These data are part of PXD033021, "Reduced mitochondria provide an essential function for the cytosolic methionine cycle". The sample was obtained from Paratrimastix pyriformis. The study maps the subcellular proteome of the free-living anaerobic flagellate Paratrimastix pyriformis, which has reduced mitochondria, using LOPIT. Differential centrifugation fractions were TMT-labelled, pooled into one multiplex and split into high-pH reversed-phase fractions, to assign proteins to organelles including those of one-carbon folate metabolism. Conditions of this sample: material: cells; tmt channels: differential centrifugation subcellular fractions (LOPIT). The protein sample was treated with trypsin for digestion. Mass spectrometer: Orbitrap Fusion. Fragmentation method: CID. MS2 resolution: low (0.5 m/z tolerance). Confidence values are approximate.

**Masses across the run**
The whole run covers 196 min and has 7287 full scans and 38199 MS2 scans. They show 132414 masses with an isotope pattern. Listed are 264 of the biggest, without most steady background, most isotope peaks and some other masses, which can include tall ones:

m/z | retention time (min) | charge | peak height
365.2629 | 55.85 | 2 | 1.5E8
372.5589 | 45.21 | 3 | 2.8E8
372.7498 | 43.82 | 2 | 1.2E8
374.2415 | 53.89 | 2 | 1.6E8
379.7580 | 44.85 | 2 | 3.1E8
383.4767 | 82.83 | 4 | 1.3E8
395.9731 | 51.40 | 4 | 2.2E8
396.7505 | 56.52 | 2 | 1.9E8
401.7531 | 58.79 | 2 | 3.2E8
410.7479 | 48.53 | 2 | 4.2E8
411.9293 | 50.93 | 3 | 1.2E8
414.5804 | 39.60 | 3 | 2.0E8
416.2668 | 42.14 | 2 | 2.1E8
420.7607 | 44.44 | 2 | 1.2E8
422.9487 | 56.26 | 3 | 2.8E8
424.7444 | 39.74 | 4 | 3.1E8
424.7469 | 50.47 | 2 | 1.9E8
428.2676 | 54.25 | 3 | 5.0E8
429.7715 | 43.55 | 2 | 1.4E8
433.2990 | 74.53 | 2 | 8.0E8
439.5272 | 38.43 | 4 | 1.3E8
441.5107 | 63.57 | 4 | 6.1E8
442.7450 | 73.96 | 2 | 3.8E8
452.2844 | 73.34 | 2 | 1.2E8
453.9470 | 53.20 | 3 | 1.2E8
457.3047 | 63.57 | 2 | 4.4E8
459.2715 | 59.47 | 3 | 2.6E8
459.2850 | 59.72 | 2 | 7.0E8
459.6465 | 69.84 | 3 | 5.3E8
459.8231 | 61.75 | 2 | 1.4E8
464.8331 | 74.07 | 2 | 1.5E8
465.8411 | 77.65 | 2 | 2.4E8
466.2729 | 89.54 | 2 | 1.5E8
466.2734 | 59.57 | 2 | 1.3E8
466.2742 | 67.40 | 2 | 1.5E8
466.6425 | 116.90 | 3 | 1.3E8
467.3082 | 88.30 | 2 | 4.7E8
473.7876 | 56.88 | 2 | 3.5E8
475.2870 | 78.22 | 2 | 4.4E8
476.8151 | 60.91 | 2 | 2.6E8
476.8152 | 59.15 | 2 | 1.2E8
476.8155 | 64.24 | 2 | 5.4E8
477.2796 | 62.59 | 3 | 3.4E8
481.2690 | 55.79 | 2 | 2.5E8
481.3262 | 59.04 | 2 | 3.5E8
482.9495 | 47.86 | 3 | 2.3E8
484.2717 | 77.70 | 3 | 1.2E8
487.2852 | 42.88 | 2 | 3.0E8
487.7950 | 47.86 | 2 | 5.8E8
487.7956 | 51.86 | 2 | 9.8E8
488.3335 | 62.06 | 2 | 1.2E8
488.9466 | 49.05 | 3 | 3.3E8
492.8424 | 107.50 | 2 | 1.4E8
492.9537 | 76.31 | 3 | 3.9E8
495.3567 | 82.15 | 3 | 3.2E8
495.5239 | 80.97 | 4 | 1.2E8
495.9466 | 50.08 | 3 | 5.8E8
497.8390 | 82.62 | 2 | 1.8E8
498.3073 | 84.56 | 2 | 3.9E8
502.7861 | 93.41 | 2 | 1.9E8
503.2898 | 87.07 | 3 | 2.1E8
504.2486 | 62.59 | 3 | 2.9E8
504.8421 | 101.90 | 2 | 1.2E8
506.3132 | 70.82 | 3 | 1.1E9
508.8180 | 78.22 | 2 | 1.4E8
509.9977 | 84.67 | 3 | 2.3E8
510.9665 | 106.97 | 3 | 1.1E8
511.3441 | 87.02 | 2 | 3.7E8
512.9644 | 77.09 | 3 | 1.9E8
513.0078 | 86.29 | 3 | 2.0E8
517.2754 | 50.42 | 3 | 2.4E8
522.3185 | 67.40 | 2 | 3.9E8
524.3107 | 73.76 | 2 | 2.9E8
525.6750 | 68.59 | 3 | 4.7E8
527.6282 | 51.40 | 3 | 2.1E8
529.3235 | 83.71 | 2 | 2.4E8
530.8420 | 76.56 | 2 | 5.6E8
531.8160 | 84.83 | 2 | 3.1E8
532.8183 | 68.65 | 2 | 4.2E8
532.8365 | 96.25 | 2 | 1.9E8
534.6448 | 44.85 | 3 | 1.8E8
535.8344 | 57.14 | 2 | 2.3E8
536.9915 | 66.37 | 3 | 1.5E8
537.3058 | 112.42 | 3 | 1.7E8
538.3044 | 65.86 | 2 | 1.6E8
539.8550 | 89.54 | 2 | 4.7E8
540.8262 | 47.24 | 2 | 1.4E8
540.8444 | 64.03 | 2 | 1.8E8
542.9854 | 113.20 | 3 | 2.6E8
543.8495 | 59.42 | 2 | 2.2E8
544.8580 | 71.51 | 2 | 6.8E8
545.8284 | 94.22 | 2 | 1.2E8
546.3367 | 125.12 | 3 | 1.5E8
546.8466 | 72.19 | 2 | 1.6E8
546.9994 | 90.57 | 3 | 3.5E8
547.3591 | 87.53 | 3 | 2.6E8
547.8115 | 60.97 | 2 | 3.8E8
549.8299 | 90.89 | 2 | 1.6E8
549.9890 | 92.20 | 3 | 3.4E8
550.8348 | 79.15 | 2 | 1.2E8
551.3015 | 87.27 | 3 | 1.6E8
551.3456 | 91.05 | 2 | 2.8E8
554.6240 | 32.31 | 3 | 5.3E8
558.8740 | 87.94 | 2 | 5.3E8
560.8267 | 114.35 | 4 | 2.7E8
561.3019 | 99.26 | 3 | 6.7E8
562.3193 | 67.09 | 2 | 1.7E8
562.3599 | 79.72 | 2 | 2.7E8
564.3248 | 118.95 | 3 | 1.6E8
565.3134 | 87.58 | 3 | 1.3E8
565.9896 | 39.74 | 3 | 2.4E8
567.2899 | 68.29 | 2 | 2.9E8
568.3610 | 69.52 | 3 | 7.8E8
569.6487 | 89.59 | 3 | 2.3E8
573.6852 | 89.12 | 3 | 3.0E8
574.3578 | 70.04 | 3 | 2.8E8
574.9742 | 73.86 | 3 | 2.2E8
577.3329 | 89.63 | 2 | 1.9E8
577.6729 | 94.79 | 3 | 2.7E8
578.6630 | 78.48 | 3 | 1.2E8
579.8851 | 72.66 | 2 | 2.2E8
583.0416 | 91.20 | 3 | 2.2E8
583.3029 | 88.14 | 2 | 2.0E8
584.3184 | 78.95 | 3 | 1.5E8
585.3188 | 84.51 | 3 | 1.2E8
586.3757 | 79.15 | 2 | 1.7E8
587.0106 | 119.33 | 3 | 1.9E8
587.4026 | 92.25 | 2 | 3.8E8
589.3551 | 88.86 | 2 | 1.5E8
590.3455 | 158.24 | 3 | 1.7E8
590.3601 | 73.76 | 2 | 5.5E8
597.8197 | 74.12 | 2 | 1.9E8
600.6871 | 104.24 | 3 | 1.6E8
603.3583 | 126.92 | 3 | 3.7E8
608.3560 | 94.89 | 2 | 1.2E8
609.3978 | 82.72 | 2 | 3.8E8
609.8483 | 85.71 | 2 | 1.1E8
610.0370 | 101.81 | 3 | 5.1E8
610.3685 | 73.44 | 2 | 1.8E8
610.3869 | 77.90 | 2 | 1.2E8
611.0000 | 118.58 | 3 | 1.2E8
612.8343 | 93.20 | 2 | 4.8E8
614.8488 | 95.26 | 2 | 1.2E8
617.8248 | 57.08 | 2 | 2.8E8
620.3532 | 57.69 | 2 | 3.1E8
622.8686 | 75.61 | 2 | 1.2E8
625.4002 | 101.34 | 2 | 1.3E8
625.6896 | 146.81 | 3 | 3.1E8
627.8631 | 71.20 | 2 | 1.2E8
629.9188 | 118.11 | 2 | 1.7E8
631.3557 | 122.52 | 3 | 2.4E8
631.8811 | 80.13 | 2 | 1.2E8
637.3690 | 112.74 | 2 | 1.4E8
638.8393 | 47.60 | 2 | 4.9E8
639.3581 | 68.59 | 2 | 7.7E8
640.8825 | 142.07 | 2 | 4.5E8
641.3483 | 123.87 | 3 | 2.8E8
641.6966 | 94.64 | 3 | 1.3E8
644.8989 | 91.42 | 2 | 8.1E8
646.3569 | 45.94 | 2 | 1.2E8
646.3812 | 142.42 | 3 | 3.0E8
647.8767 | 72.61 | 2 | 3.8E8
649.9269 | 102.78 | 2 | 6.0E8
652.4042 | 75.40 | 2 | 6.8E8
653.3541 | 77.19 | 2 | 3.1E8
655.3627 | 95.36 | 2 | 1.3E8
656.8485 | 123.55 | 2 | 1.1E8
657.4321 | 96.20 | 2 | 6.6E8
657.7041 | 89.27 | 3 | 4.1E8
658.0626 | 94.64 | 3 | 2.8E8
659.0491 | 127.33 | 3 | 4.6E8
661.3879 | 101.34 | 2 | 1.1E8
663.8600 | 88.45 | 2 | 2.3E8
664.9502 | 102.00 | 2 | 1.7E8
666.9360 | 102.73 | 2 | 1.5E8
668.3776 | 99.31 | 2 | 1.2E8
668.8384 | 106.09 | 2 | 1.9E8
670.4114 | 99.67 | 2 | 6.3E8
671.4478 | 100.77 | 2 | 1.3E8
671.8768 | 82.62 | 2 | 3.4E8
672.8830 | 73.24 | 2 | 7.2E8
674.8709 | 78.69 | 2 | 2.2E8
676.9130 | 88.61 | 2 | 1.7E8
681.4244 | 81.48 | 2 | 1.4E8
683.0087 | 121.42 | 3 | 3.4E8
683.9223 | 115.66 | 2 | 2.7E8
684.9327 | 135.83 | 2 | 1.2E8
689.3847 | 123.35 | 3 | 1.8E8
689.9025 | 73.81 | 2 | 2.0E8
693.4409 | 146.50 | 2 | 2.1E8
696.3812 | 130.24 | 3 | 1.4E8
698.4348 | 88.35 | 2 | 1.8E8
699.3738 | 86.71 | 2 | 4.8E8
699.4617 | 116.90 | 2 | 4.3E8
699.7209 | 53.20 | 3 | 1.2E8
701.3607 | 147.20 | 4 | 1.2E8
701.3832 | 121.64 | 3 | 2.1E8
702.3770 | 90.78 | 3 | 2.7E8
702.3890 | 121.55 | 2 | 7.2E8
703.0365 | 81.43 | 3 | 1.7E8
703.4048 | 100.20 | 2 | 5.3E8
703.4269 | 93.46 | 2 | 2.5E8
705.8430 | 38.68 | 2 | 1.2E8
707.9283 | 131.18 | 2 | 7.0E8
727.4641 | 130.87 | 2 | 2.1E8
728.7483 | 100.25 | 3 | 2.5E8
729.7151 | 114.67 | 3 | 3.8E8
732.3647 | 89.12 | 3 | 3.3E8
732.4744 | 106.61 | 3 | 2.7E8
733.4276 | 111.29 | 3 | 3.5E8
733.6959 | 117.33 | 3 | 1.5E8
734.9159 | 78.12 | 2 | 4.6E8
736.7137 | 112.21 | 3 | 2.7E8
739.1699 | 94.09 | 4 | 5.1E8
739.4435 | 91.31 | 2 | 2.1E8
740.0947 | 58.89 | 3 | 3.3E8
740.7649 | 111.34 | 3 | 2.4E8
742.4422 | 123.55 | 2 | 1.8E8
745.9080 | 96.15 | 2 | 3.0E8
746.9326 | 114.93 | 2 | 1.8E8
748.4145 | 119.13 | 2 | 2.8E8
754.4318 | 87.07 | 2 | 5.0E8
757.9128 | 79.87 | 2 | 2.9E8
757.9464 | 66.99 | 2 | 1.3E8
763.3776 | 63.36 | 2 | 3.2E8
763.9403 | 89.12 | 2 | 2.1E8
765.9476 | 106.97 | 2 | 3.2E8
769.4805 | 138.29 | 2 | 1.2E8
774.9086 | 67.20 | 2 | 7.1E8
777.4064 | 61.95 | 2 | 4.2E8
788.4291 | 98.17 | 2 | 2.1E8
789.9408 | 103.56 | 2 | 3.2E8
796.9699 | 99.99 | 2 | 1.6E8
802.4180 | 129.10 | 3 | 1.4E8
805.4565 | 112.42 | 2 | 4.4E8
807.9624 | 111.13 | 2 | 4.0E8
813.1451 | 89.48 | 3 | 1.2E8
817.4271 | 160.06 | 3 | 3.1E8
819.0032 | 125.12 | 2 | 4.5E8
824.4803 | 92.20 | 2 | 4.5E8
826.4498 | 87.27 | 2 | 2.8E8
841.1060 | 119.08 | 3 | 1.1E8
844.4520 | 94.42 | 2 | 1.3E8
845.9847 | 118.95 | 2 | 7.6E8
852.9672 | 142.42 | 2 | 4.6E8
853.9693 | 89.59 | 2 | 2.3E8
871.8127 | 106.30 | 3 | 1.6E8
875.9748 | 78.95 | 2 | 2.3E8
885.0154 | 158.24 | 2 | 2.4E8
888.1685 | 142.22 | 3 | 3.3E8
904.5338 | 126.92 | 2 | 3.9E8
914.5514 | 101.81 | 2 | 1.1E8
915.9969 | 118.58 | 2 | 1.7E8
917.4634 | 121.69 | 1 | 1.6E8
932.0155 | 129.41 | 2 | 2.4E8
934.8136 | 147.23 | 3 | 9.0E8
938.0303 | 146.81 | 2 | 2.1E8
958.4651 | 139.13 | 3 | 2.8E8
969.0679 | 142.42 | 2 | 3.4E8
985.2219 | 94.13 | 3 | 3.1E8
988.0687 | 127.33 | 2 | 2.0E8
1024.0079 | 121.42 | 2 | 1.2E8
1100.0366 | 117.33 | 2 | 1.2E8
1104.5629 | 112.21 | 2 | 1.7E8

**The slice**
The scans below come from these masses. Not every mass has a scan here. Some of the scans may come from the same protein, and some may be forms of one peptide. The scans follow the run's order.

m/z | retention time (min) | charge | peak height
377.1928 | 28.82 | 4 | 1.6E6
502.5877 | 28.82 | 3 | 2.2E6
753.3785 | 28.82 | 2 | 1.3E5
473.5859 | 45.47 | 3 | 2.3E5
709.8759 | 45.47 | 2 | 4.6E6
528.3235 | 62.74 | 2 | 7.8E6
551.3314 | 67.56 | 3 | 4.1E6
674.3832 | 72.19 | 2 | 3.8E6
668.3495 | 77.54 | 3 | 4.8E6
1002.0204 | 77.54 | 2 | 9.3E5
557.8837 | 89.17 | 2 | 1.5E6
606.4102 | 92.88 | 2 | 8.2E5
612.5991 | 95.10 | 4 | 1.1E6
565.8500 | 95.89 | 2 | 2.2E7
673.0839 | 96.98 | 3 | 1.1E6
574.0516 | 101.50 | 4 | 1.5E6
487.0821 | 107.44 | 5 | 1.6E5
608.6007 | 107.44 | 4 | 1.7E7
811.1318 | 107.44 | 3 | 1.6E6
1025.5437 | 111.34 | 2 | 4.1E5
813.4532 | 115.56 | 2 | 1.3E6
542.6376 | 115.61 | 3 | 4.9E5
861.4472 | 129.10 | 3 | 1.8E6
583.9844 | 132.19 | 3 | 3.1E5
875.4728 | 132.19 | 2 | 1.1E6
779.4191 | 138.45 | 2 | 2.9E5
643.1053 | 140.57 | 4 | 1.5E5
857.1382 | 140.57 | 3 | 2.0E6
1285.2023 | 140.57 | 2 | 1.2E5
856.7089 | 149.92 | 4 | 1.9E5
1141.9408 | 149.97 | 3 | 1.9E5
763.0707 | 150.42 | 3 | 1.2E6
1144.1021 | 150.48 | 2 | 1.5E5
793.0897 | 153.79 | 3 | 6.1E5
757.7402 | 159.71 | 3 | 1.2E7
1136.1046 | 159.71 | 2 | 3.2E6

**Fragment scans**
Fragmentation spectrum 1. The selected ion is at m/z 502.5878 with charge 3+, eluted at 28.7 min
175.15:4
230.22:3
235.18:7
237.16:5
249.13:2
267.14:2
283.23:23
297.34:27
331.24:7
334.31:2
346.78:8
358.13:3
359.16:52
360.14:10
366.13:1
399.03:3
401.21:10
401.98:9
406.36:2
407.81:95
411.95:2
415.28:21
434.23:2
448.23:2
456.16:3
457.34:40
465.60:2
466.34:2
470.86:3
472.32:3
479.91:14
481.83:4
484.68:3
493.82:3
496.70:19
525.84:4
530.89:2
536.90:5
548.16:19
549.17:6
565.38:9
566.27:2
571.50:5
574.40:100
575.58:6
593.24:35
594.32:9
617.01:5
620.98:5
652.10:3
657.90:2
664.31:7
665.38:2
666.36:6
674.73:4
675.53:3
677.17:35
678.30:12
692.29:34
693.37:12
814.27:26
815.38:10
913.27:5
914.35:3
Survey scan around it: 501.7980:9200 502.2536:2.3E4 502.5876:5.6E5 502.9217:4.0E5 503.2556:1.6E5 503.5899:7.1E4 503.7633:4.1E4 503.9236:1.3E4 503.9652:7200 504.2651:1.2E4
Sequence: [TMT6plex]-EPHVHENC[Carbamidomethyl]VR
Confidence in the match: almost certain
Alternatives: none
Peak annotations: y1 +R 175.15; y4 +NC[Carbamidomethyl]V 548.16; y5 +E 677.17; y6 +H 814.27; y6^2 407.81; y7 +V 913.27; y7^2 457.34; y8^2 +H 525.84; y9^2 +P 574.40; b1 +[TMT6plex]-E 359.16; b2 +P 456.16; b3 +H 593.24; b3^2 297.34; b4 +V 692.29; b5^2 +H 415.28; b6^2 +E 479.91; b7^2 +N 536.90; b9^2 +C[Carbamidomethyl]V 666.36; a4 664.31; y9-H2O^2 or a3 565.38; parent-H2O^3 496.70; b1 13C 360.14; y4 13C 549.17; b3 13C 594.32; y5 13C 678.30; b4 13C 693.37; y6 13C 815.38; y7 13C 914.35

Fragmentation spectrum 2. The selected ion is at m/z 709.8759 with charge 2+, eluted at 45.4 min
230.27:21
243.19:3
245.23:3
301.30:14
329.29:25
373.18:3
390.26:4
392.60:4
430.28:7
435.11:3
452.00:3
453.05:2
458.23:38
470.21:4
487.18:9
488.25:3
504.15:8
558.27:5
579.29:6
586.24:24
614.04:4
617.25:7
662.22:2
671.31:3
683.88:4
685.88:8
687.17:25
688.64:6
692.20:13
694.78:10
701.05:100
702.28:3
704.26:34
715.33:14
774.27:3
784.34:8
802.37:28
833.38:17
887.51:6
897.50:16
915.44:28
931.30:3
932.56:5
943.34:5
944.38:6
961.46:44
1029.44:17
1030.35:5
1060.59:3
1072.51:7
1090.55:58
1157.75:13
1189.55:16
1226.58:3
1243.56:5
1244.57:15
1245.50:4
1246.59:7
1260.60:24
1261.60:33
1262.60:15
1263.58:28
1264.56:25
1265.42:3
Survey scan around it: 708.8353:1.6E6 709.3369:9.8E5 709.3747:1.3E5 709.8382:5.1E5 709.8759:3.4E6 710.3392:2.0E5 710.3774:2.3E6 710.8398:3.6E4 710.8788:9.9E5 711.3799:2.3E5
Sequence: [TMT6plex]-VEQESINQSR
Confidence in the match: almost certain
Alternatives: none
Peak annotations: y3 +QSR 390.26; y4 +N 504.15; y5 +I 617.25; y6 +S 704.26; y7 +E 833.38; y8 +Q 961.46; y9 +E 1090.55; b1 +[TMT6plex]-V 329.29; b2 +E 458.23; b3 +Q 586.24; b4 +E 715.33; b5 +S 802.37; b6 +I 915.44; b7 +N 1029.44; b9 +QS 1244.57; y3-NH3 373.18; y4-NH3 487.18; y8-H2O 943.34; y8-NH3 944.38; y9-H2O 1072.51; b5-H2O 784.34; b6-H2O 897.50; b9-H2O 1226.58; a1 301.30; a2 430.28; a3 558.27; a6 887.51; parent-H2O^2 701.05; y4-NH3 13C 488.25; b7 13C 1030.35; b9 13C 1245.50

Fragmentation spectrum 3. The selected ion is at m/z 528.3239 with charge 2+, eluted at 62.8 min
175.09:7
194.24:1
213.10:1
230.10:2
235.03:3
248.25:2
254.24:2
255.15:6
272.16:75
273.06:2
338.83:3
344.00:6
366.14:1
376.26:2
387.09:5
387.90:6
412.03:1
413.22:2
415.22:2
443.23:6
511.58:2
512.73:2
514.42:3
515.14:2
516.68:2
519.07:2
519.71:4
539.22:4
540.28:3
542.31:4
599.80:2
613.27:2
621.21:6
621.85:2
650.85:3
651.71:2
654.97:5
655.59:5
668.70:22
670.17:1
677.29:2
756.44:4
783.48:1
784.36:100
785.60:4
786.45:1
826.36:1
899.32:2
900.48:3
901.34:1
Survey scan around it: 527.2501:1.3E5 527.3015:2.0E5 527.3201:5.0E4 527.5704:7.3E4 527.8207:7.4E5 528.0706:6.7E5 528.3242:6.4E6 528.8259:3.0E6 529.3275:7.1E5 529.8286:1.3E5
Sequence: [TMT6plex]-NVVLEPR
Confidence in the match: highly likely
Alternatives: none
Peak annotations: y1 +R 175.09; y2 +P 272.16; b1 +[TMT6plex]-N 344.00; b2 +V 443.23; b3 +V 542.31; b4 +L 655.59; b5 +E 784.36; y2-H2O 254.24; y2-NH3 255.15; a5 756.44

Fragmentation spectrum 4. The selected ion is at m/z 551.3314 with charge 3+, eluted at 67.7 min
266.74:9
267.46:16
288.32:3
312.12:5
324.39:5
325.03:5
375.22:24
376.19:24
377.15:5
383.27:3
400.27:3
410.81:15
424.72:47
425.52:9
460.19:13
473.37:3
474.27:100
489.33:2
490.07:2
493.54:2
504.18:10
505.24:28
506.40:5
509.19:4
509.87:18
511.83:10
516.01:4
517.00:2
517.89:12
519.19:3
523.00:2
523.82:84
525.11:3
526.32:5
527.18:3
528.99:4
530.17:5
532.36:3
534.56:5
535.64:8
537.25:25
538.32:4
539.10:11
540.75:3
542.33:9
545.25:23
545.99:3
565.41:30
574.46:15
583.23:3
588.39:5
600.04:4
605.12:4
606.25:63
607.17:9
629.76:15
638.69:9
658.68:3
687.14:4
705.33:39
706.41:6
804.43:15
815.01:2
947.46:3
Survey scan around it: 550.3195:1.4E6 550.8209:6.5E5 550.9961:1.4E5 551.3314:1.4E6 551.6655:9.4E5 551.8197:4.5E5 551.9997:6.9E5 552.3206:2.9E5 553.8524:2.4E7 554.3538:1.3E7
Sequence: [TMT6plex]-AVHPDVVVTEK[TMT6plex]
Confidence in the match: almost certain
Alternatives: none
Peak annotations: y1 +K[TMT6plex] 376.19; y2 +E 505.24; y3 +T 606.25; y4 +V 705.33; y5 +V 804.43; y7^2 +DV 509.87; b2 +[TMT6plex]-AV 400.27; b3 +H 537.25; b5^2 +PD 375.22; b6^2 +V 424.72; b7 +V 947.46; b7^2 474.27; b8^2 +V 523.82; b9^2 +T 574.46; b10^2 +E 638.69; b9-H2O^2 565.41; b10-H2O^2 629.76; parent-H2O^3 545.25; y1 13C 377.15; y2 13C 506.40; b3 13C 538.32; y3 13C 607.17; y4 13C 706.41

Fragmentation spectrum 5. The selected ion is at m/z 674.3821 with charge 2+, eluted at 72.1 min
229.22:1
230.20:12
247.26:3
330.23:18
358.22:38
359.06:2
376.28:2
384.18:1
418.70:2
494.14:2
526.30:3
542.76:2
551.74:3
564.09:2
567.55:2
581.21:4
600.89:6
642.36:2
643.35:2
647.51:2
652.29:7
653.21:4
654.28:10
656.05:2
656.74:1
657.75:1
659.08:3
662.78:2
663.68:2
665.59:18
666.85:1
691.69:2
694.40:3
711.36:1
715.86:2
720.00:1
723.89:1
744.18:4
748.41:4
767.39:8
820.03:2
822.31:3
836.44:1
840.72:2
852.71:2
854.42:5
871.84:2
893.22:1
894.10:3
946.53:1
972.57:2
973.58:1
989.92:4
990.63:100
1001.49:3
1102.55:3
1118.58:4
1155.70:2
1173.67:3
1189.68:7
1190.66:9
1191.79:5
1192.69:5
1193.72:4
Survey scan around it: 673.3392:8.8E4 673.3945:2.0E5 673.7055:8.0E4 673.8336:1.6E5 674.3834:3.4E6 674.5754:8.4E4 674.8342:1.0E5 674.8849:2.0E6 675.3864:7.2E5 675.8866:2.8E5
Sequence: [TMT6plex]-QPAQISFTAR
Confidence in the match: almost certain
Alternatives: none
Peak annotations: y5 581.21; y6 +I 694.40; y7 +Q 822.31; y9 +PA 990.63; b1 +[TMT6plex]-Q 358.22; b3 +PA 526.30; b4 +Q 654.28; b5 +I 767.39; b6 +S 854.42; b7 +F 1001.49; b8 +T 1102.55; b9 +A 1173.67; b9-H2O 1155.70; a1 330.23; parent-H2O^2 665.59; b1 13C 359.06

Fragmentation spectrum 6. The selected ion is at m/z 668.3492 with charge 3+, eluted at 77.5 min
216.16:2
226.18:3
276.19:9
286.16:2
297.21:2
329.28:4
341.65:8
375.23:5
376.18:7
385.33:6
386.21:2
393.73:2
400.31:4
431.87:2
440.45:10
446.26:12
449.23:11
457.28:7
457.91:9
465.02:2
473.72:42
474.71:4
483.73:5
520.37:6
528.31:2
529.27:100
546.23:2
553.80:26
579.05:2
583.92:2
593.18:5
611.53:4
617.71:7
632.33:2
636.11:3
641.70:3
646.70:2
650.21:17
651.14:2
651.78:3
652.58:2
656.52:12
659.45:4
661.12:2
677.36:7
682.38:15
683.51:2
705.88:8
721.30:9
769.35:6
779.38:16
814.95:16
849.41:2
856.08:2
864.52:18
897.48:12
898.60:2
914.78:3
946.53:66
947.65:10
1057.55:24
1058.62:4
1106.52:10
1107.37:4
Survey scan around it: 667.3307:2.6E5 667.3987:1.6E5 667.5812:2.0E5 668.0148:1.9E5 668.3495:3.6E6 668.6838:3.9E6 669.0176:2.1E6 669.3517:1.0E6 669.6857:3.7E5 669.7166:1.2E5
Sequence: [TMT6plex]-VAGPQSQC[Carbamidomethyl]PQAGFAVTR
Confidence in the match: almost certain
Alternatives: none
Peak annotations: y2 +TR 276.19; y3 +V 375.23; y4 +A 446.26; y5 +F 593.18; y6 +G 650.21; y7 +A 721.30; y8 +Q 849.41; y9 +P 946.53; y9^2 473.72; y10 +C[Carbamidomethyl] 1106.52; y10^2 553.80; y11^2 +Q 617.71; b1 +[TMT6plex]-V 329.28; b2 +A 400.31; b3 +G 457.28; b5 +PQ 682.38; b5^2 341.65; b6 +S 769.35; b7 +Q 897.48; b7^2 449.23; b8 +C[Carbamidomethyl] 1057.55; b8^2 529.27; b11^2 +PQA 677.36; b12^2 +G 705.88; b13^2 +F 779.38; b14^2 +A 814.95; b15^2 +V 864.52; y6-H2O 632.33; b8-H2O^2 520.37; y6 13C 651.14; b5 13C 683.51; b7 13C 898.60; y9 13C 947.65; b8 13C 1058.62; y10 13C 1107.37

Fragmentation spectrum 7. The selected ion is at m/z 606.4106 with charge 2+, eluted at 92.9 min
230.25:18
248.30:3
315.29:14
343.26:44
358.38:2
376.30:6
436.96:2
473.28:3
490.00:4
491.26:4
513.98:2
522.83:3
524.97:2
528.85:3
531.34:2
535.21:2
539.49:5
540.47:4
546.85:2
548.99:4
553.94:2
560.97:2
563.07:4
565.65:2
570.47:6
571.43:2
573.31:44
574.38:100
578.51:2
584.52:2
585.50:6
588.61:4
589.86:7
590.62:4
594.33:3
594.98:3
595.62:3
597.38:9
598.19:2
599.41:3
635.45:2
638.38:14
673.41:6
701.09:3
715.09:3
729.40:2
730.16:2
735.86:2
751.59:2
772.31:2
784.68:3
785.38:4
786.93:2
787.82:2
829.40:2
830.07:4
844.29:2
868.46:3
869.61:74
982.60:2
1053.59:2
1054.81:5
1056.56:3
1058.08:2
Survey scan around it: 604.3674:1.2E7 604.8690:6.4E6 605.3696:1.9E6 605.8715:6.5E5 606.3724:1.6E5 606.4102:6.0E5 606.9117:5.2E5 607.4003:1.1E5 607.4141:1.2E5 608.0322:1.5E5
Sequence: [TMT6plex]-LPVVPTK[TMT6plex]
Confidence in the match: almost certain
Alternatives: none
Peak annotations: y1 +K[TMT6plex] 376.30; y3 +PT 574.38; y4 +V 673.41; y6 +PV 869.61; b1 +[TMT6plex]-L 343.26; b3 +PV 539.49; b4 +V 638.38; a1 315.29; parent-H2O^2 597.38

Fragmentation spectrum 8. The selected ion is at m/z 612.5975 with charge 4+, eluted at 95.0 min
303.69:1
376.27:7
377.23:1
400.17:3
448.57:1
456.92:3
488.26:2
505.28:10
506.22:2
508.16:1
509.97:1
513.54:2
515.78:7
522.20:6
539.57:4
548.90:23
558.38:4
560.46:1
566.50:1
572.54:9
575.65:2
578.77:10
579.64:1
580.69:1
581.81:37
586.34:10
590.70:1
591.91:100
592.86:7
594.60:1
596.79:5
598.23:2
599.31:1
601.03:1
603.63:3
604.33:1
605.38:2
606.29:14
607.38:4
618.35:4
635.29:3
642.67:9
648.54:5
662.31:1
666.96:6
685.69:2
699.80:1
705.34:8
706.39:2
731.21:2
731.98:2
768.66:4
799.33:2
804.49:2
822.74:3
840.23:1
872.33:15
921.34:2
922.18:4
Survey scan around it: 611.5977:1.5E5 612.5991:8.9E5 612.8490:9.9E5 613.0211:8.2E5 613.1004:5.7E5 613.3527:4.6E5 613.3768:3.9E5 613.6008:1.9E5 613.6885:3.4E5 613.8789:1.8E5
Relative to scan 4, this peptide measures about 795.39 Da heavier. The peaks in common include scan 4's y1, y2, y3, y4 and y5. Shifted by that mass, divided by the ion's charge: scan 4's b7^2 to 872.33 (b14^2 here).
Sequence: [TMT6plex]-AM[Oxidation]VDHILAVHPDVVVTEK[TMT6plex]
Confidence in the match: almost certain
Alternatives: none
Peak annotations: y1 +K[TMT6plex] 376.27; y2 +E 505.28; y3 +T 606.29; y4 +V 705.34; y5 +V 804.49; y8^2 +PDV 558.38; y12^2 768.66; b5^2 400.17; b6^2 +I 456.92; b10^2 666.96; b14^2 872.33; b14^3 581.81; y2-NH3 488.26; b8^2 or b13^3 548.90; y1 13C 377.23; y2 13C 506.22; y3 13C 607.38; y4 13C 706.39

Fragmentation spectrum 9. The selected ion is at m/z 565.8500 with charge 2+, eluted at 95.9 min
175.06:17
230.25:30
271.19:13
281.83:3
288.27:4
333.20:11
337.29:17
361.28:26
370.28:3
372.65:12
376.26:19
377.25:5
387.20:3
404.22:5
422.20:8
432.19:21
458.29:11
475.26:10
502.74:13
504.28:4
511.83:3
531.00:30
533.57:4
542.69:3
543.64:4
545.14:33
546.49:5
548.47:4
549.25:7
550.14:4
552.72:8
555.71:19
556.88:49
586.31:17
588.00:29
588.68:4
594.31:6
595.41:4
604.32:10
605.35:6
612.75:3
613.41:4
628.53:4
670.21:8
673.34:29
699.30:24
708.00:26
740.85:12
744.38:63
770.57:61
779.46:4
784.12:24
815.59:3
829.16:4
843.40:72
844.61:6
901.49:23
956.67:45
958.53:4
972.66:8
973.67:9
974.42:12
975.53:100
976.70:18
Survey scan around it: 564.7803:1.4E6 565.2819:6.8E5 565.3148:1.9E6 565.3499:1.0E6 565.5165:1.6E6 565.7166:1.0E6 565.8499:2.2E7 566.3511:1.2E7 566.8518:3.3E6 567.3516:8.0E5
Sequence: [TMT6plex]-MALQAVLR
Confidence in the match: almost certain
Alternatives: none
Peak annotations: y1 +R 175.06; y2 +L 288.27; y3 +V 387.20; y4 +A 458.29; y5 +Q 586.31; y6 +L 699.30; y7 +A 770.57; b1 +[TMT6plex]-M 361.28; b2 +A 432.19; b3 +L 545.14; b4 +Q 673.34; b5 +A 744.38; b6 +V 843.40; b7 +L 956.67; y2-NH3 271.19; y3-NH3 370.28; a1 333.20; a2 404.22; parent-H2O^2 556.88

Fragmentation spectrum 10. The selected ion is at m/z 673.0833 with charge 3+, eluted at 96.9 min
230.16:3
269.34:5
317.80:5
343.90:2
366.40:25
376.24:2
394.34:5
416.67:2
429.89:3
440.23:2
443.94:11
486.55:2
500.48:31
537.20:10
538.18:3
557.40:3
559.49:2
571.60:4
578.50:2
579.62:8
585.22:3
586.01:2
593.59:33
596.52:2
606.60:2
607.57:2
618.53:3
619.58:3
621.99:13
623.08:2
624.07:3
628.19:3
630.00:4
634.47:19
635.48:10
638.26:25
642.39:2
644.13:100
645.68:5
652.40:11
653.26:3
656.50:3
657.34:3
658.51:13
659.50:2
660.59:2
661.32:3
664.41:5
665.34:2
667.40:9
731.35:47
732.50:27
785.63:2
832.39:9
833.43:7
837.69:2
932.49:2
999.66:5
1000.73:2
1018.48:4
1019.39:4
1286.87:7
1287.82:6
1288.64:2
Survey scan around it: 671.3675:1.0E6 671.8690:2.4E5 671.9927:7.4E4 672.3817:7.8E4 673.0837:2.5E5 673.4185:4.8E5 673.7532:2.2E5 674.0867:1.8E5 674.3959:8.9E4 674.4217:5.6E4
Sequence: no peptide assigned

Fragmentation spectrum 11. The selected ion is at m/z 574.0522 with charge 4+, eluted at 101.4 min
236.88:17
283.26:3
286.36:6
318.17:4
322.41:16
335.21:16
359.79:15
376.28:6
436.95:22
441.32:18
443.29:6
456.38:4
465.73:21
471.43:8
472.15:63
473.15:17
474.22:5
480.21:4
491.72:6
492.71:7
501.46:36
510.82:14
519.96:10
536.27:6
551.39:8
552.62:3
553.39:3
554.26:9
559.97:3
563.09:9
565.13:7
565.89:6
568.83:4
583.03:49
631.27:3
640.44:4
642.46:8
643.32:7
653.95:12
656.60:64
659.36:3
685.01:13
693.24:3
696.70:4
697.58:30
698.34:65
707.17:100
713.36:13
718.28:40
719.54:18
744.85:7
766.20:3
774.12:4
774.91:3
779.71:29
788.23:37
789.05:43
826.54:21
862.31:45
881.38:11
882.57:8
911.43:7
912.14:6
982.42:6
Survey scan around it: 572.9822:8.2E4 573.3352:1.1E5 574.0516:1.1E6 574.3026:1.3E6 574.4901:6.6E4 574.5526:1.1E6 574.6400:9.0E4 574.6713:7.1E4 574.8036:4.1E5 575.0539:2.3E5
Sequence: [TMT6plex]-K[TMT6plex]IGDEYFTYFVHC[Carbamidomethyl]R
Confidence in the match: almost certain
Alternatives: none
Peak annotations: y2 +C[Carbamidomethyl]R 335.21; y3 +H 472.15; y3^2 236.88; y5 +FV 718.28; y5^2 359.79; y6 +Y 881.38; y6^2 441.32; y7 +T 982.42; y7^2 491.72; y8^2 +F 565.13; b4^2 436.95; b5^2 +E 501.46; b6^2 +Y 583.03; b7^2 +F 656.60; b10^2 +TYF 862.31; b11^2 +V 911.43; b12^3 +H 653.95; y2-NH3 318.17; y4-NH3 554.26; b8^2 or b13^3 707.17; y3 13C 473.15; y6 13C 882.57

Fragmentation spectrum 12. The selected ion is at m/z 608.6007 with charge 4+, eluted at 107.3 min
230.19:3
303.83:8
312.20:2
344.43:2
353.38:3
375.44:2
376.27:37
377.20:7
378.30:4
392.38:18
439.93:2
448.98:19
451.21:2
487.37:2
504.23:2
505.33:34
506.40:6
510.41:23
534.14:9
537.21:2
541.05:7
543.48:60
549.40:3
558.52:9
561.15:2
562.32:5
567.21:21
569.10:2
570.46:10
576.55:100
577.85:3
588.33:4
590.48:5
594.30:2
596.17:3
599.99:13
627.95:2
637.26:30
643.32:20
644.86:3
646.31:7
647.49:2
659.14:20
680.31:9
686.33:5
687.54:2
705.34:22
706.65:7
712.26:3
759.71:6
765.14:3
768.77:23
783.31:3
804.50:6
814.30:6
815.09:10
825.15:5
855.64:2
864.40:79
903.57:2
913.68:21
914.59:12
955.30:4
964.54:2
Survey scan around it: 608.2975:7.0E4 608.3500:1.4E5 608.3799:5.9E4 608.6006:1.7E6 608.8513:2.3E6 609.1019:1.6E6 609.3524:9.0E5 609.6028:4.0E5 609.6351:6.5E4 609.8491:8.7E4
Against scan 8, the neutral mass is about 15.99 Da lighter. Shared peaks include scan 8's y1, y2, y4, y5, y8^2 and y12^2. Shifted by that mass, divided by the ion's charge: scan 8's b5^2 to 392.38, b6^2 to 448.98, b10^2 to 659.14, b14^2 to 864.40, b14^3 to 576.55.
Sequence: [TMT6plex]-AMVDHILAVHPDVVVTEK[TMT6plex]
Confidence in the match: almost certain
Alternatives: none
Peak annotations: y1 +K[TMT6plex] 376.27; y2 +E 505.33; y4 +VT 705.34; y5 +V 804.50; y6 +V 903.57; y8^2 +PD 558.52; y12^2 768.77; y13^2 +I 825.15; b4 646.31; b5 +H 783.31; b5^2 392.38; b6^2 +I 448.98; b10^2 659.14; b13^3 +PDV 543.48; b14^2 +V 864.40; b14^3 576.55; b15^2 +V 913.68; b16^3 +T 643.32; y3-H2O 588.33; y1 13C 377.20; y2 13C 506.40; b4 13C 647.49

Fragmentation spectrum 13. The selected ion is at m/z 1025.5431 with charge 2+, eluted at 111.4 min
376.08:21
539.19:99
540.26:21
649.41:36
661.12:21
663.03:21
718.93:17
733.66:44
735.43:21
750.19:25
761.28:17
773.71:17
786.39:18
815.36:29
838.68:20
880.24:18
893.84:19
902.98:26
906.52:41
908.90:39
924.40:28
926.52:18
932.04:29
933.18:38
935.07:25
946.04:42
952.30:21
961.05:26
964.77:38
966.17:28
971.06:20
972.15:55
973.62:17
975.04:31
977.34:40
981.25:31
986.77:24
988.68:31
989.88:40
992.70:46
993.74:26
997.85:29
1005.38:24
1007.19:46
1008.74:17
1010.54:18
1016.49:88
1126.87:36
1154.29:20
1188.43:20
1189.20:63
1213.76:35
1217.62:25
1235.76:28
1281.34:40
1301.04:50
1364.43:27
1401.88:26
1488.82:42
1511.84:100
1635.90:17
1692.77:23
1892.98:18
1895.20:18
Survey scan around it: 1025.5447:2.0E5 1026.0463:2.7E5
Sequence: [TMT6plex]-QGFSTSSPTLFEPAVPR
Confidence in the match: almost certain
Alternatives: none
Peak annotations: y5 539.19; y7 +FE 815.36; y10 +PTL 1126.87; y11 +S 1213.76; y12 +S 1301.04; y13 +T 1401.88; y14 +S 1488.82; y15 +F 1635.90; y16 +G 1692.77; b4 649.41; b7 +TSS 924.40; b10 +PTL 1235.76; b12 +FE 1511.84; b7-H2O 906.52; b10-H2O 1217.62; parent-H2O^2 1016.49; y5 13C 540.26

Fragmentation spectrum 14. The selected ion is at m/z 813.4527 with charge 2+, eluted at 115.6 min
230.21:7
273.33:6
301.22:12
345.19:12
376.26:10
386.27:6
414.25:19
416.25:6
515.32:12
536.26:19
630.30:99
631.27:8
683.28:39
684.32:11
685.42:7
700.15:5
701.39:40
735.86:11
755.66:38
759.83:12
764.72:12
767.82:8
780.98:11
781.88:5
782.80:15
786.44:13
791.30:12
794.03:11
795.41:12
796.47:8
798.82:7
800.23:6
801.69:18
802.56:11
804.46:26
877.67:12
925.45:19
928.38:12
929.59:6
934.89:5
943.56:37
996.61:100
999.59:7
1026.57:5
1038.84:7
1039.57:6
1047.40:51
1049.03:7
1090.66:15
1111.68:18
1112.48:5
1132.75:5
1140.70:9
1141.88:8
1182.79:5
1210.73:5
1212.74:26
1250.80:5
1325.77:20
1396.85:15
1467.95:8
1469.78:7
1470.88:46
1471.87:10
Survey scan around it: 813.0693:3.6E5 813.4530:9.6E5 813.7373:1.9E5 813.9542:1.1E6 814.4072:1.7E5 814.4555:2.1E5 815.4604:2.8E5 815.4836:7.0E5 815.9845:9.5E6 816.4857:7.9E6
Sequence: [TMT6plex]-ALTDALEFC[Carbamidomethyl]K[TMT6plex]
Confidence in the match: almost certain
Alternatives: none
Peak annotations: y1 +K[TMT6plex] 376.26; y2 +C[Carbamidomethyl] 536.26; y3 +F 683.28; y5 +LE 925.45; y6 +A 996.61; y7 +D 1111.68; y8 +T 1212.74; y9 +L 1325.77; b1 +[TMT6plex]-A 301.22; b2 +L 414.25; b3 +T 515.32; b4 +D 630.30; b5 +A 701.39; b7 +LE 943.56; b8 +F 1090.66; b9 +C[Carbamidomethyl] 1250.80; y4-NH3 795.41; a1 273.33; a2 386.27; a6 786.44; parent-H2O^2 804.46; b4 13C 631.27; y3 13C 684.32; y7 13C 1112.48

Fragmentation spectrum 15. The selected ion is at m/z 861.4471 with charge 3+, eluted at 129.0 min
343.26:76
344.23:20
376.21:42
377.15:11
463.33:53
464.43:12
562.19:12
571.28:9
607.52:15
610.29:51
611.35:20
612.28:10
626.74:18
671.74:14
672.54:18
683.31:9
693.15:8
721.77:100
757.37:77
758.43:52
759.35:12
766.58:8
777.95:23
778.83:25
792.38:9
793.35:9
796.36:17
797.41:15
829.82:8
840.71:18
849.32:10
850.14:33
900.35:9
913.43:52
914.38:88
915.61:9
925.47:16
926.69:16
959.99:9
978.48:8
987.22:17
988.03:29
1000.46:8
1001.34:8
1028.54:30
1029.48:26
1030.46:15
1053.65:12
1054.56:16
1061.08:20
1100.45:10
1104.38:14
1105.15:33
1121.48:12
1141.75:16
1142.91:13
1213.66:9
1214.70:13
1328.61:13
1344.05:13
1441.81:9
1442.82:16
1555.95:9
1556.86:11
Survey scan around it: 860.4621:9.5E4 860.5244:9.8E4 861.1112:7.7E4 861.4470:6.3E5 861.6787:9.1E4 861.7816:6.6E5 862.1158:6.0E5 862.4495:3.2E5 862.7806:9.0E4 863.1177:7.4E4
Sequence: [TMT6plex]-IPGGEIEQC[Carbamidomethyl]EVLDGVM[Oxidation]FSK[TMT6plex]
Confidence in the match: almost certain
Alternatives: none
Peak annotations: y1 +K[TMT6plex] 376.21; y2 +S 463.33; y3 +F 610.29; y4 +M[Oxidation] 757.37; y6 +GV 913.43; y7 +D 1028.54; y8^2 +L 571.28; y12^2 829.82; b1 +[TMT6plex]-I 343.26; b5 683.31; b6 +I 796.36; b7 +E 925.47; b8 +Q 1053.65; b9 +C[Carbamidomethyl] 1213.66; b9^2 607.52; b10^2 +E 671.74; b11 +V 1441.81; b11^2 721.77; b12^2 +L 777.95; b16^2 987.22; y1 13C 377.15; y2 13C 464.43; y3 13C 611.35

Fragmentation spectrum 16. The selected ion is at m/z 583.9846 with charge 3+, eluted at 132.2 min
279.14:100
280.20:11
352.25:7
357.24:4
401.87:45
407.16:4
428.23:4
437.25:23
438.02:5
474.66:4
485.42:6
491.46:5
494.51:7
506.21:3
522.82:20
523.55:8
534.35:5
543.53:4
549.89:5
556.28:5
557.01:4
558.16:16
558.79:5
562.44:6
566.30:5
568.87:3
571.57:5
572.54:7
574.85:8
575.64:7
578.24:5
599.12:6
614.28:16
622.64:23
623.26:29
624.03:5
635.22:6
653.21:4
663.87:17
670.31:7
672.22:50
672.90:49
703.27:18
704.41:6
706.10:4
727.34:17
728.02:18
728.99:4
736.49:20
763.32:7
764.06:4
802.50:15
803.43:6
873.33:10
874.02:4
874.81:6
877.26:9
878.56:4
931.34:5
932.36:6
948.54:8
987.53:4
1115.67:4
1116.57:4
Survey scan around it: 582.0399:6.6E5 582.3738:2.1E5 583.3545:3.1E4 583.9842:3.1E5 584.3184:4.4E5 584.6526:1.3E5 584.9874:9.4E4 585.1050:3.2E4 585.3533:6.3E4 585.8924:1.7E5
Sequence: [TMT6plex]-VVQFVANGAEVQPY
Confidence in the match: almost certain
Alternatives: none
Peak annotations: y2 +PY 279.14; y3 +Q 407.16; y4 +V 506.21; y5 +E 635.22; y7 +GA 763.32; y8 +N 877.26; y9 +A 948.54; b2 +[TMT6plex]-VV 428.23; b3 +Q 556.28; b4 +F 703.27; b5 +V 802.50; b5^2 401.87; b6 +A 873.33; b6^2 437.25; b7 +N 987.53; b8^2 +G 522.82; b9 +A 1115.67; b9^2 558.16; b10^2 +E 623.26; b11^2 +V 672.22; b12^2 +Q 736.49; b12-H2O^2 727.34; b10-H2O^2 or b10-NH3^2 614.28; b4 13C 704.41; b5 13C 803.43

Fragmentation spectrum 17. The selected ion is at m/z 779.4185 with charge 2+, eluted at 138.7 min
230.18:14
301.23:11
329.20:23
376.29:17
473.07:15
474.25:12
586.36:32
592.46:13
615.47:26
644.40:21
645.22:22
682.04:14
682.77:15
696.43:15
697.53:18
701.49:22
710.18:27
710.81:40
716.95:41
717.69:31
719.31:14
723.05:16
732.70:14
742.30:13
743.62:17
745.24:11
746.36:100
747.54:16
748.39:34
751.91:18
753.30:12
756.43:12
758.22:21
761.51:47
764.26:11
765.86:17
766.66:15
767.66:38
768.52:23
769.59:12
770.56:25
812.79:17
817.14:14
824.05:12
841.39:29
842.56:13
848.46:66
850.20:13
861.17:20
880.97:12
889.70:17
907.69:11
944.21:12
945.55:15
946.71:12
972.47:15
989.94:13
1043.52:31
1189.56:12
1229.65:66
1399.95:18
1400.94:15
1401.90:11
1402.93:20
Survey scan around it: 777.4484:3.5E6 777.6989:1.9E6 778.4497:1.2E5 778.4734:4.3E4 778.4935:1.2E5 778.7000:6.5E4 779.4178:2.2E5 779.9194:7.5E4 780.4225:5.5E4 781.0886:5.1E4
Sequence: [TMT6plex]-VWAMMPPFPPR
Confidence in the match: almost certain
Alternatives: none
Peak annotations: y7 841.39; y8 +M 972.47; y9 +A 1043.52; y10 +W 1229.65; y10^2 615.47; b1 +[TMT6plex]-V 329.20; b3 +WA 586.36; b5 +MM 848.46; b6 +P 945.55; b8 +PF 1189.56; a1 301.23; parent-H2O^2 770.56; y7 13C 842.56

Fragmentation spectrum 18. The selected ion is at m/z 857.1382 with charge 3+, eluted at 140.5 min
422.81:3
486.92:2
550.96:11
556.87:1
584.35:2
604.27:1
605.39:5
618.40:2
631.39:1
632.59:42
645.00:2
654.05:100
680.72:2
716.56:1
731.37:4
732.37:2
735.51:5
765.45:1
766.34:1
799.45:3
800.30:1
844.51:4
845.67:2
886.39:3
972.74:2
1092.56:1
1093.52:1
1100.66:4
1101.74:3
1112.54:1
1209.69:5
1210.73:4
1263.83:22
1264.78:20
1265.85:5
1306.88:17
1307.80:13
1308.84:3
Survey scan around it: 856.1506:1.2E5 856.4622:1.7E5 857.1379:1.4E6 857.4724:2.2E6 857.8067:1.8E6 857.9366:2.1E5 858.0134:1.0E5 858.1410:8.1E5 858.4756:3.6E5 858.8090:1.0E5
Sequence: [TMT6plex]-ILQFLQQYPPPESPAAQGSLR
Confidence in the match: almost certain
Alternatives: none
Peak annotations: y9 886.39; y11 +PE 1112.54; y12 +P 1209.69; y12^2 605.39; y13 +P 1306.88; y13^2 654.05; y14^2 +Y 735.51; b3 +[TMT6plex]-ILQ 584.35; b4 +F 731.37; b5 +L 844.51; b6 +Q 972.74; b7 +Q 1100.66; b7^2 550.96; b8 +Y 1263.83; b8^2 632.59; b4 13C 732.37; b5 13C 845.67; b7 13C 1101.74; y12 13C 1210.73; b8 13C 1264.78; y13 13C 1307.80

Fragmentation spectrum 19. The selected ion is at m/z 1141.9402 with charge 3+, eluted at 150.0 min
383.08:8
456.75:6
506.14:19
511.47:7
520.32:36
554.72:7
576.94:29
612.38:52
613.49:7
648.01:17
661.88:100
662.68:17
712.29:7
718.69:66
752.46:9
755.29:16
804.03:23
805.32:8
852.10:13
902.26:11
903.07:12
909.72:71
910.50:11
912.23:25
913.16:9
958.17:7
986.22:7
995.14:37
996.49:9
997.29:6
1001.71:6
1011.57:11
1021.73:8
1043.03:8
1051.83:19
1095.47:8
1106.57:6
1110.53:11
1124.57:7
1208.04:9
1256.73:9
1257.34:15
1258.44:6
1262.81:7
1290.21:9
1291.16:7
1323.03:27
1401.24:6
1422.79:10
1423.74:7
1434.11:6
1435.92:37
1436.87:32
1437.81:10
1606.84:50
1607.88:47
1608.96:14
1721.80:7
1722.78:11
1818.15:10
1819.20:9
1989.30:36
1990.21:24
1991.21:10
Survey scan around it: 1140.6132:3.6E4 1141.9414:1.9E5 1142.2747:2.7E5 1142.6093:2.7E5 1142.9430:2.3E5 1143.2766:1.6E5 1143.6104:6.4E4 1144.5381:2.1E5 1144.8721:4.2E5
Sequence: [TMT6plex]-LLNQGFHLAVLPGLDPSPSNLVC[Carbamidomethyl]AGTFNSR
Confidence in the match: almost certain
Alternatives: none
Peak annotations: y7 752.46; y8 +C[Carbamidomethyl] 912.23; y8^2 456.75; y9 +V 1011.57; y10 +L 1124.57; y13 +PSN 1422.79; y13^2 712.29; y15 +PS 1606.84; y15^2 804.03; y16 +D 1721.80; y19 +PGL 1989.30; y19^2 995.14; y20^2 +L 1051.83; b7^2 520.32; b8^2 +L 576.94; b9^2 +A 612.38; b10 +V 1323.03; b10^2 661.88; b11 +L 1435.92; b11^2 718.69; b14^2 +PGL 852.10; b15 +D 1818.15; b16^2 +P 958.17; b17^2 +S 1001.71; b22^2 1256.73; b25^2 +C[Carbamidomethyl]AG 1401.24; y10-H2O 1106.57; y19-H2O^2 986.22; b7-H2O 1021.73; y4-NH3 or y9^2 506.14; b5 or y14^2 755.29; b15^2 or y26^3 909.72; y8 13C 913.16; y13 13C 1423.74; b11 13C 1436.87; y15 13C 1607.88; b15 13C 1819.20; y19 13C 1990.21

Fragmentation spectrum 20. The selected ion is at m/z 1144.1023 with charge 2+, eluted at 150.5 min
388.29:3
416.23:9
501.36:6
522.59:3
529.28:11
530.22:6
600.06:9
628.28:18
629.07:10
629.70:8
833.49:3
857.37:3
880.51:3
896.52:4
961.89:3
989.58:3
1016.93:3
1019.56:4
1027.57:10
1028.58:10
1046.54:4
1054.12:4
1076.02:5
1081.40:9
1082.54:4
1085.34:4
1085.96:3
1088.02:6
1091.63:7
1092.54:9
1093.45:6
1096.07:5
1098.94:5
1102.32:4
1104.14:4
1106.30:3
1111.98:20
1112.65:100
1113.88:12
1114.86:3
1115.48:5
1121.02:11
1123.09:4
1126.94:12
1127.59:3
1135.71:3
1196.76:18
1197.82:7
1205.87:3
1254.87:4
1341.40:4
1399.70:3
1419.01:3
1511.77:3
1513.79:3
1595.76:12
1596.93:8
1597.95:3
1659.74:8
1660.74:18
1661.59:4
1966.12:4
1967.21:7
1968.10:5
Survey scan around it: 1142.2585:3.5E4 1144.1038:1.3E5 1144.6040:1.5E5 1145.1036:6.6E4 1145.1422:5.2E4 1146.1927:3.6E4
Sequence: [TMT6plex]-GELVPWGLDGLTGNIVDM[Oxidation]R
Confidence in the match: highly likely
Alternatives: none
Peak annotations: y10 1091.63; y15 1659.74; b2 +[TMT6plex]-GE 416.23; b3 +L 529.28; b4 +V 628.28; b8 1081.40; b9 +D 1196.76; b17 1966.12; a2 388.29; a3 501.36; b8 13C 1082.54; b9 13C 1197.82

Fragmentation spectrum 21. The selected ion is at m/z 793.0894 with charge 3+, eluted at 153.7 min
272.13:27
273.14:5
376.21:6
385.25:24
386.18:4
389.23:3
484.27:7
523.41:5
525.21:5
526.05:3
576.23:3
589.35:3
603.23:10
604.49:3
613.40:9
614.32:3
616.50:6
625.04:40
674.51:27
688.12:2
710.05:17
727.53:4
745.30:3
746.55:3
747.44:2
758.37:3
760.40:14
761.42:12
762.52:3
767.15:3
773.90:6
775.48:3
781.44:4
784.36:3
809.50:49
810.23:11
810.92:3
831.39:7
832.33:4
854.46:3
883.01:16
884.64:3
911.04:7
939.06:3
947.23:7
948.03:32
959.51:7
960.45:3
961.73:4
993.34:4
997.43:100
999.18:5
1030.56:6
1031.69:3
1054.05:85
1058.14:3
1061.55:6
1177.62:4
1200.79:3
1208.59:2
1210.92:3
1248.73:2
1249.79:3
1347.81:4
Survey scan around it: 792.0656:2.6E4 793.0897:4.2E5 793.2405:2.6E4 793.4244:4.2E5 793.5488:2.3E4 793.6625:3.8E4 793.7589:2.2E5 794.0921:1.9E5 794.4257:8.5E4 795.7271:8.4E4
Sequence: [TMT6plex]-GTSQWPYQAVAQAFEVIPR
Confidence in the match: highly likely
Alternatives: none
Peak annotations: y2 +PR 272.13; y3 +I 385.25; y4 +V 484.27; y5 +E 613.40; y6 +F 760.40; y7 +A 831.39; y8 +Q 959.51; y9 +A 1030.56; b4 603.23; b8 1177.62; b9 +A 1248.73; b9^2 625.04; b10^2 +V 674.51; b11^2 +A 710.05; b12^2 +Q 773.90; b13^2 +A 809.50; b14^2 +F 883.01; b16^2 +EV 997.43; y3 13C 386.18; y5 13C 614.32; y7 13C 832.33; y8 13C 960.45; y9 13C 1031.69

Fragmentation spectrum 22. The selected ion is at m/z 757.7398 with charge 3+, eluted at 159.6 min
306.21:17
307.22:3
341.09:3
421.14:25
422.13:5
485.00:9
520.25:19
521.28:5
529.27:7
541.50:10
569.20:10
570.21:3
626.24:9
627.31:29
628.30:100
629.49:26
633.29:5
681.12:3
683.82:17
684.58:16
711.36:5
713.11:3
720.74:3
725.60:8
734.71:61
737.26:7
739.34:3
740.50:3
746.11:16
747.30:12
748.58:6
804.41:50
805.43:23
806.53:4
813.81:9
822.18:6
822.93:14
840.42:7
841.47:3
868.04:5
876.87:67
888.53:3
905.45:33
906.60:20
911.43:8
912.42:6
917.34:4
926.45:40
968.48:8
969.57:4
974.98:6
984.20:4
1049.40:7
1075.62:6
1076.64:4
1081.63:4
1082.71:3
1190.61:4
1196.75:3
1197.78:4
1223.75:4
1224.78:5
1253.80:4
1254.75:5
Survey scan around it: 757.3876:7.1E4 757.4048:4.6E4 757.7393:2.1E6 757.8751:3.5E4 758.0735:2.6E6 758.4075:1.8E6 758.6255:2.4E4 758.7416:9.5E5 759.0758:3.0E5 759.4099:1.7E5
Compared with scan 20, this peptide measures about 15.99 Da lighter. The peaks in common include that scan's b4, b8 and b9. Shifted by that mass: scan 20's y10 to 1075.62.
Sequence: [TMT6plex]-GELVPWGLDGLTGNIVDMR
Confidence in the match: almost certain
Alternatives: none
Peak annotations: y2 +MR 306.21; y3 +D 421.14; y4 +V 520.25; y5 +I 633.29; y7 +GN 804.41; y8 +T 905.45; y10 +GL 1075.62; y11 +D 1190.61; y13^2 +GL 681.12; b4 628.30; b6 +PW 911.43; b7 +G 968.48; b7^2 485.00; b8 +L 1081.63; b8^2 541.50; b9 +D 1196.75; b10 +G 1253.80; b10^2 627.31; b11^2 +L 683.82; b12^2 +T 734.71; b15^2 +GNI 876.87; b16^2 +V 926.45; y15-H2O^2 or y15-NH3^2 813.81; y3 13C 422.13; y4 13C 521.28; b4 13C 629.49; y7 13C 805.43; y8 13C 906.60; b6 13C 912.42; b7 13C 969.57; y10 13C 1076.64; b8 13C 1082.71

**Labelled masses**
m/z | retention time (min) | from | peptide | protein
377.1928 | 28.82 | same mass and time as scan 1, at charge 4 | [TMT6plex]-EPHVHENC[Carbamidomethyl]VR | AP-2 complex subunit alpha-1 (A0ABQ8USV9)
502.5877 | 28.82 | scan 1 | [TMT6plex]-EPHVHENC[Carbamidomethyl]VR | AP-2 complex subunit alpha-1 (A0ABQ8USV9)
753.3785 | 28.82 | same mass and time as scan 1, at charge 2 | [TMT6plex]-EPHVHENC[Carbamidomethyl]VR | AP-2 complex subunit alpha-1 (A0ABQ8USV9)
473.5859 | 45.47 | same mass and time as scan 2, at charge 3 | [TMT6plex]-VEQESINQSR | AP-2 complex subunit alpha-1 (A0ABQ8USV9)
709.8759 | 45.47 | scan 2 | [TMT6plex]-VEQESINQSR | AP-2 complex subunit alpha-1 (A0ABQ8USV9)
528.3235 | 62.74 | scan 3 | [TMT6plex]-NVVLEPR | T-complex protein 1 subunit gamma (A0ABQ8UV95)
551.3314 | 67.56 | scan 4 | [TMT6plex]-AVHPDVVVTEK[TMT6plex] | T-complex protein 1 subunit gamma (A0ABQ8UV95)
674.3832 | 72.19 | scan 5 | [TMT6plex]-QPAQISFTAR | AP-2 complex subunit alpha-1 (A0ABQ8USV9)
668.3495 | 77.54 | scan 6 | [TMT6plex]-VAGPQSQC[Carbamidomethyl]PQAGFAVTR | T-complex protein 1 subunit gamma (A0ABQ8UV95)
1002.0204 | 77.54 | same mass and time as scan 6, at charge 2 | [TMT6plex]-VAGPQSQC[Carbamidomethyl]PQAGFAVTR | T-complex protein 1 subunit gamma (A0ABQ8UV95)
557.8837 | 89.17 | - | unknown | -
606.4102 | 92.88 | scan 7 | [TMT6plex]-LPVVPTK[TMT6plex] | AP-2 complex subunit alpha-1 (A0ABQ8USV9)
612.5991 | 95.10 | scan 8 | [TMT6plex]-AM[Oxidation]VDHILAVHPDVVVTEK[TMT6plex] | T-complex protein 1 subunit gamma (A0ABQ8UV95)
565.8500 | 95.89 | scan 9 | [TMT6plex]-MALQAVLR | T-complex protein 1 subunit gamma (A0ABQ8UV95)
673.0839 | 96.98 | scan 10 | unknown | -
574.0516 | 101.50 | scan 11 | [TMT6plex]-K[TMT6plex]IGDEYFTYFVHC[Carbamidomethyl]R | T-complex protein 1 subunit gamma (A0ABQ8UV95)
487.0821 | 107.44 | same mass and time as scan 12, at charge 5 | [TMT6plex]-AMVDHILAVHPDVVVTEK[TMT6plex] | T-complex protein 1 subunit gamma (A0ABQ8UV95)
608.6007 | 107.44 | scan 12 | [TMT6plex]-AMVDHILAVHPDVVVTEK[TMT6plex] | T-complex protein 1 subunit gamma (A0ABQ8UV95)
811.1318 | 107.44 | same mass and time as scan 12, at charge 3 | [TMT6plex]-AMVDHILAVHPDVVVTEK[TMT6plex] | T-complex protein 1 subunit gamma (A0ABQ8UV95)
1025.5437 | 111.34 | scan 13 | [TMT6plex]-QGFSTSSPTLFEPAVPR | AP-2 complex subunit alpha-1 (A0ABQ8USV9)
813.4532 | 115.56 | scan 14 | [TMT6plex]-ALTDALEFC[Carbamidomethyl]K[TMT6plex] | T-complex protein 1 subunit gamma (A0ABQ8UV95)
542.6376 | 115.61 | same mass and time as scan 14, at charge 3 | [TMT6plex]-ALTDALEFC[Carbamidomethyl]K[TMT6plex] | T-complex protein 1 subunit gamma (A0ABQ8UV95)
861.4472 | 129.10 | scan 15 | [TMT6plex]-IPGGEIEQC[Carbamidomethyl]EVLDGVM[Oxidation]FSK[TMT6plex] | T-complex protein 1 subunit gamma (A0ABQ8UV95)
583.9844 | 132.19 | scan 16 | [TMT6plex]-VVQFVANGAEVQPY | AP-2 complex subunit alpha-1 (A0ABQ8USV9)
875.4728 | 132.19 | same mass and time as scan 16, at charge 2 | [TMT6plex]-VVQFVANGAEVQPY | AP-2 complex subunit alpha-1 (A0ABQ8USV9)
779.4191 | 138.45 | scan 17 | [TMT6plex]-VWAMMPPFPPR | AP-2 complex subunit alpha-1 (A0ABQ8USV9)
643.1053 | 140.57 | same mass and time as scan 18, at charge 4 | [TMT6plex]-ILQFLQQYPPPESPAAQGSLR | AP-2 complex subunit alpha-1 (A0ABQ8USV9)
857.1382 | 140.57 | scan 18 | [TMT6plex]-ILQFLQQYPPPESPAAQGSLR | AP-2 complex subunit alpha-1 (A0ABQ8USV9)
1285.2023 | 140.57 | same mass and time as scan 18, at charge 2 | [TMT6plex]-ILQFLQQYPPPESPAAQGSLR | AP-2 complex subunit alpha-1 (A0ABQ8USV9)
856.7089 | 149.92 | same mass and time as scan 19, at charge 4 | [TMT6plex]-LLNQGFHLAVLPGLDPSPSNLVC[Carbamidomethyl]AGTFNSR | AP-2 complex subunit alpha-1 (A0ABQ8USV9)
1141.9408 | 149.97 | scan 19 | [TMT6plex]-LLNQGFHLAVLPGLDPSPSNLVC[Carbamidomethyl]AGTFNSR | AP-2 complex subunit alpha-1 (A0ABQ8USV9)
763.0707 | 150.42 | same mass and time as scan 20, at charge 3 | [TMT6plex]-GELVPWGLDGLTGNIVDM[Oxidation]R | T-complex protein 1 subunit gamma (A0ABQ8UV95)
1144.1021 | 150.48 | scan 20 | [TMT6plex]-GELVPWGLDGLTGNIVDM[Oxidation]R | T-complex protein 1 subunit gamma (A0ABQ8UV95)
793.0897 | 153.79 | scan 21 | [TMT6plex]-GTSQWPYQAVAQAFEVIPR | T-complex protein 1 subunit gamma (A0ABQ8UV95)
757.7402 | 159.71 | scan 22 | [TMT6plex]-GELVPWGLDGLTGNIVDMR | T-complex protein 1 subunit gamma (A0ABQ8UV95)
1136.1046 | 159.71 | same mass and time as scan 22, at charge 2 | [TMT6plex]-GELVPWGLDGLTGNIVDMR | T-complex protein 1 subunit gamma (A0ABQ8UV95)

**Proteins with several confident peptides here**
- Scans 1, 2, 5, 7, 13, 16, 17, 18 and 19: 9 peptides of AP-2 complex subunit alpha-1 (PAPYR_3269, A0ABQ8USV9). These scans cover residues 208-224, 256-276, 350-359, 453-466, 477-486, 576-586, 885-891, 939-968 and 986-995 of its 2134 residues.
- Scans 3, 4, 6, 8, 9, 11, 12, 14, 15, 20, 21 and 22: 10 peptides of T-complex protein 1 subunit gamma (PAPYR_254, A0ABQ8UV95). These scans cover residues 131-140, 177-201, 215-233, 288-305, 365-378, 411-417, 442-460 and 488-506 of its 564 residues.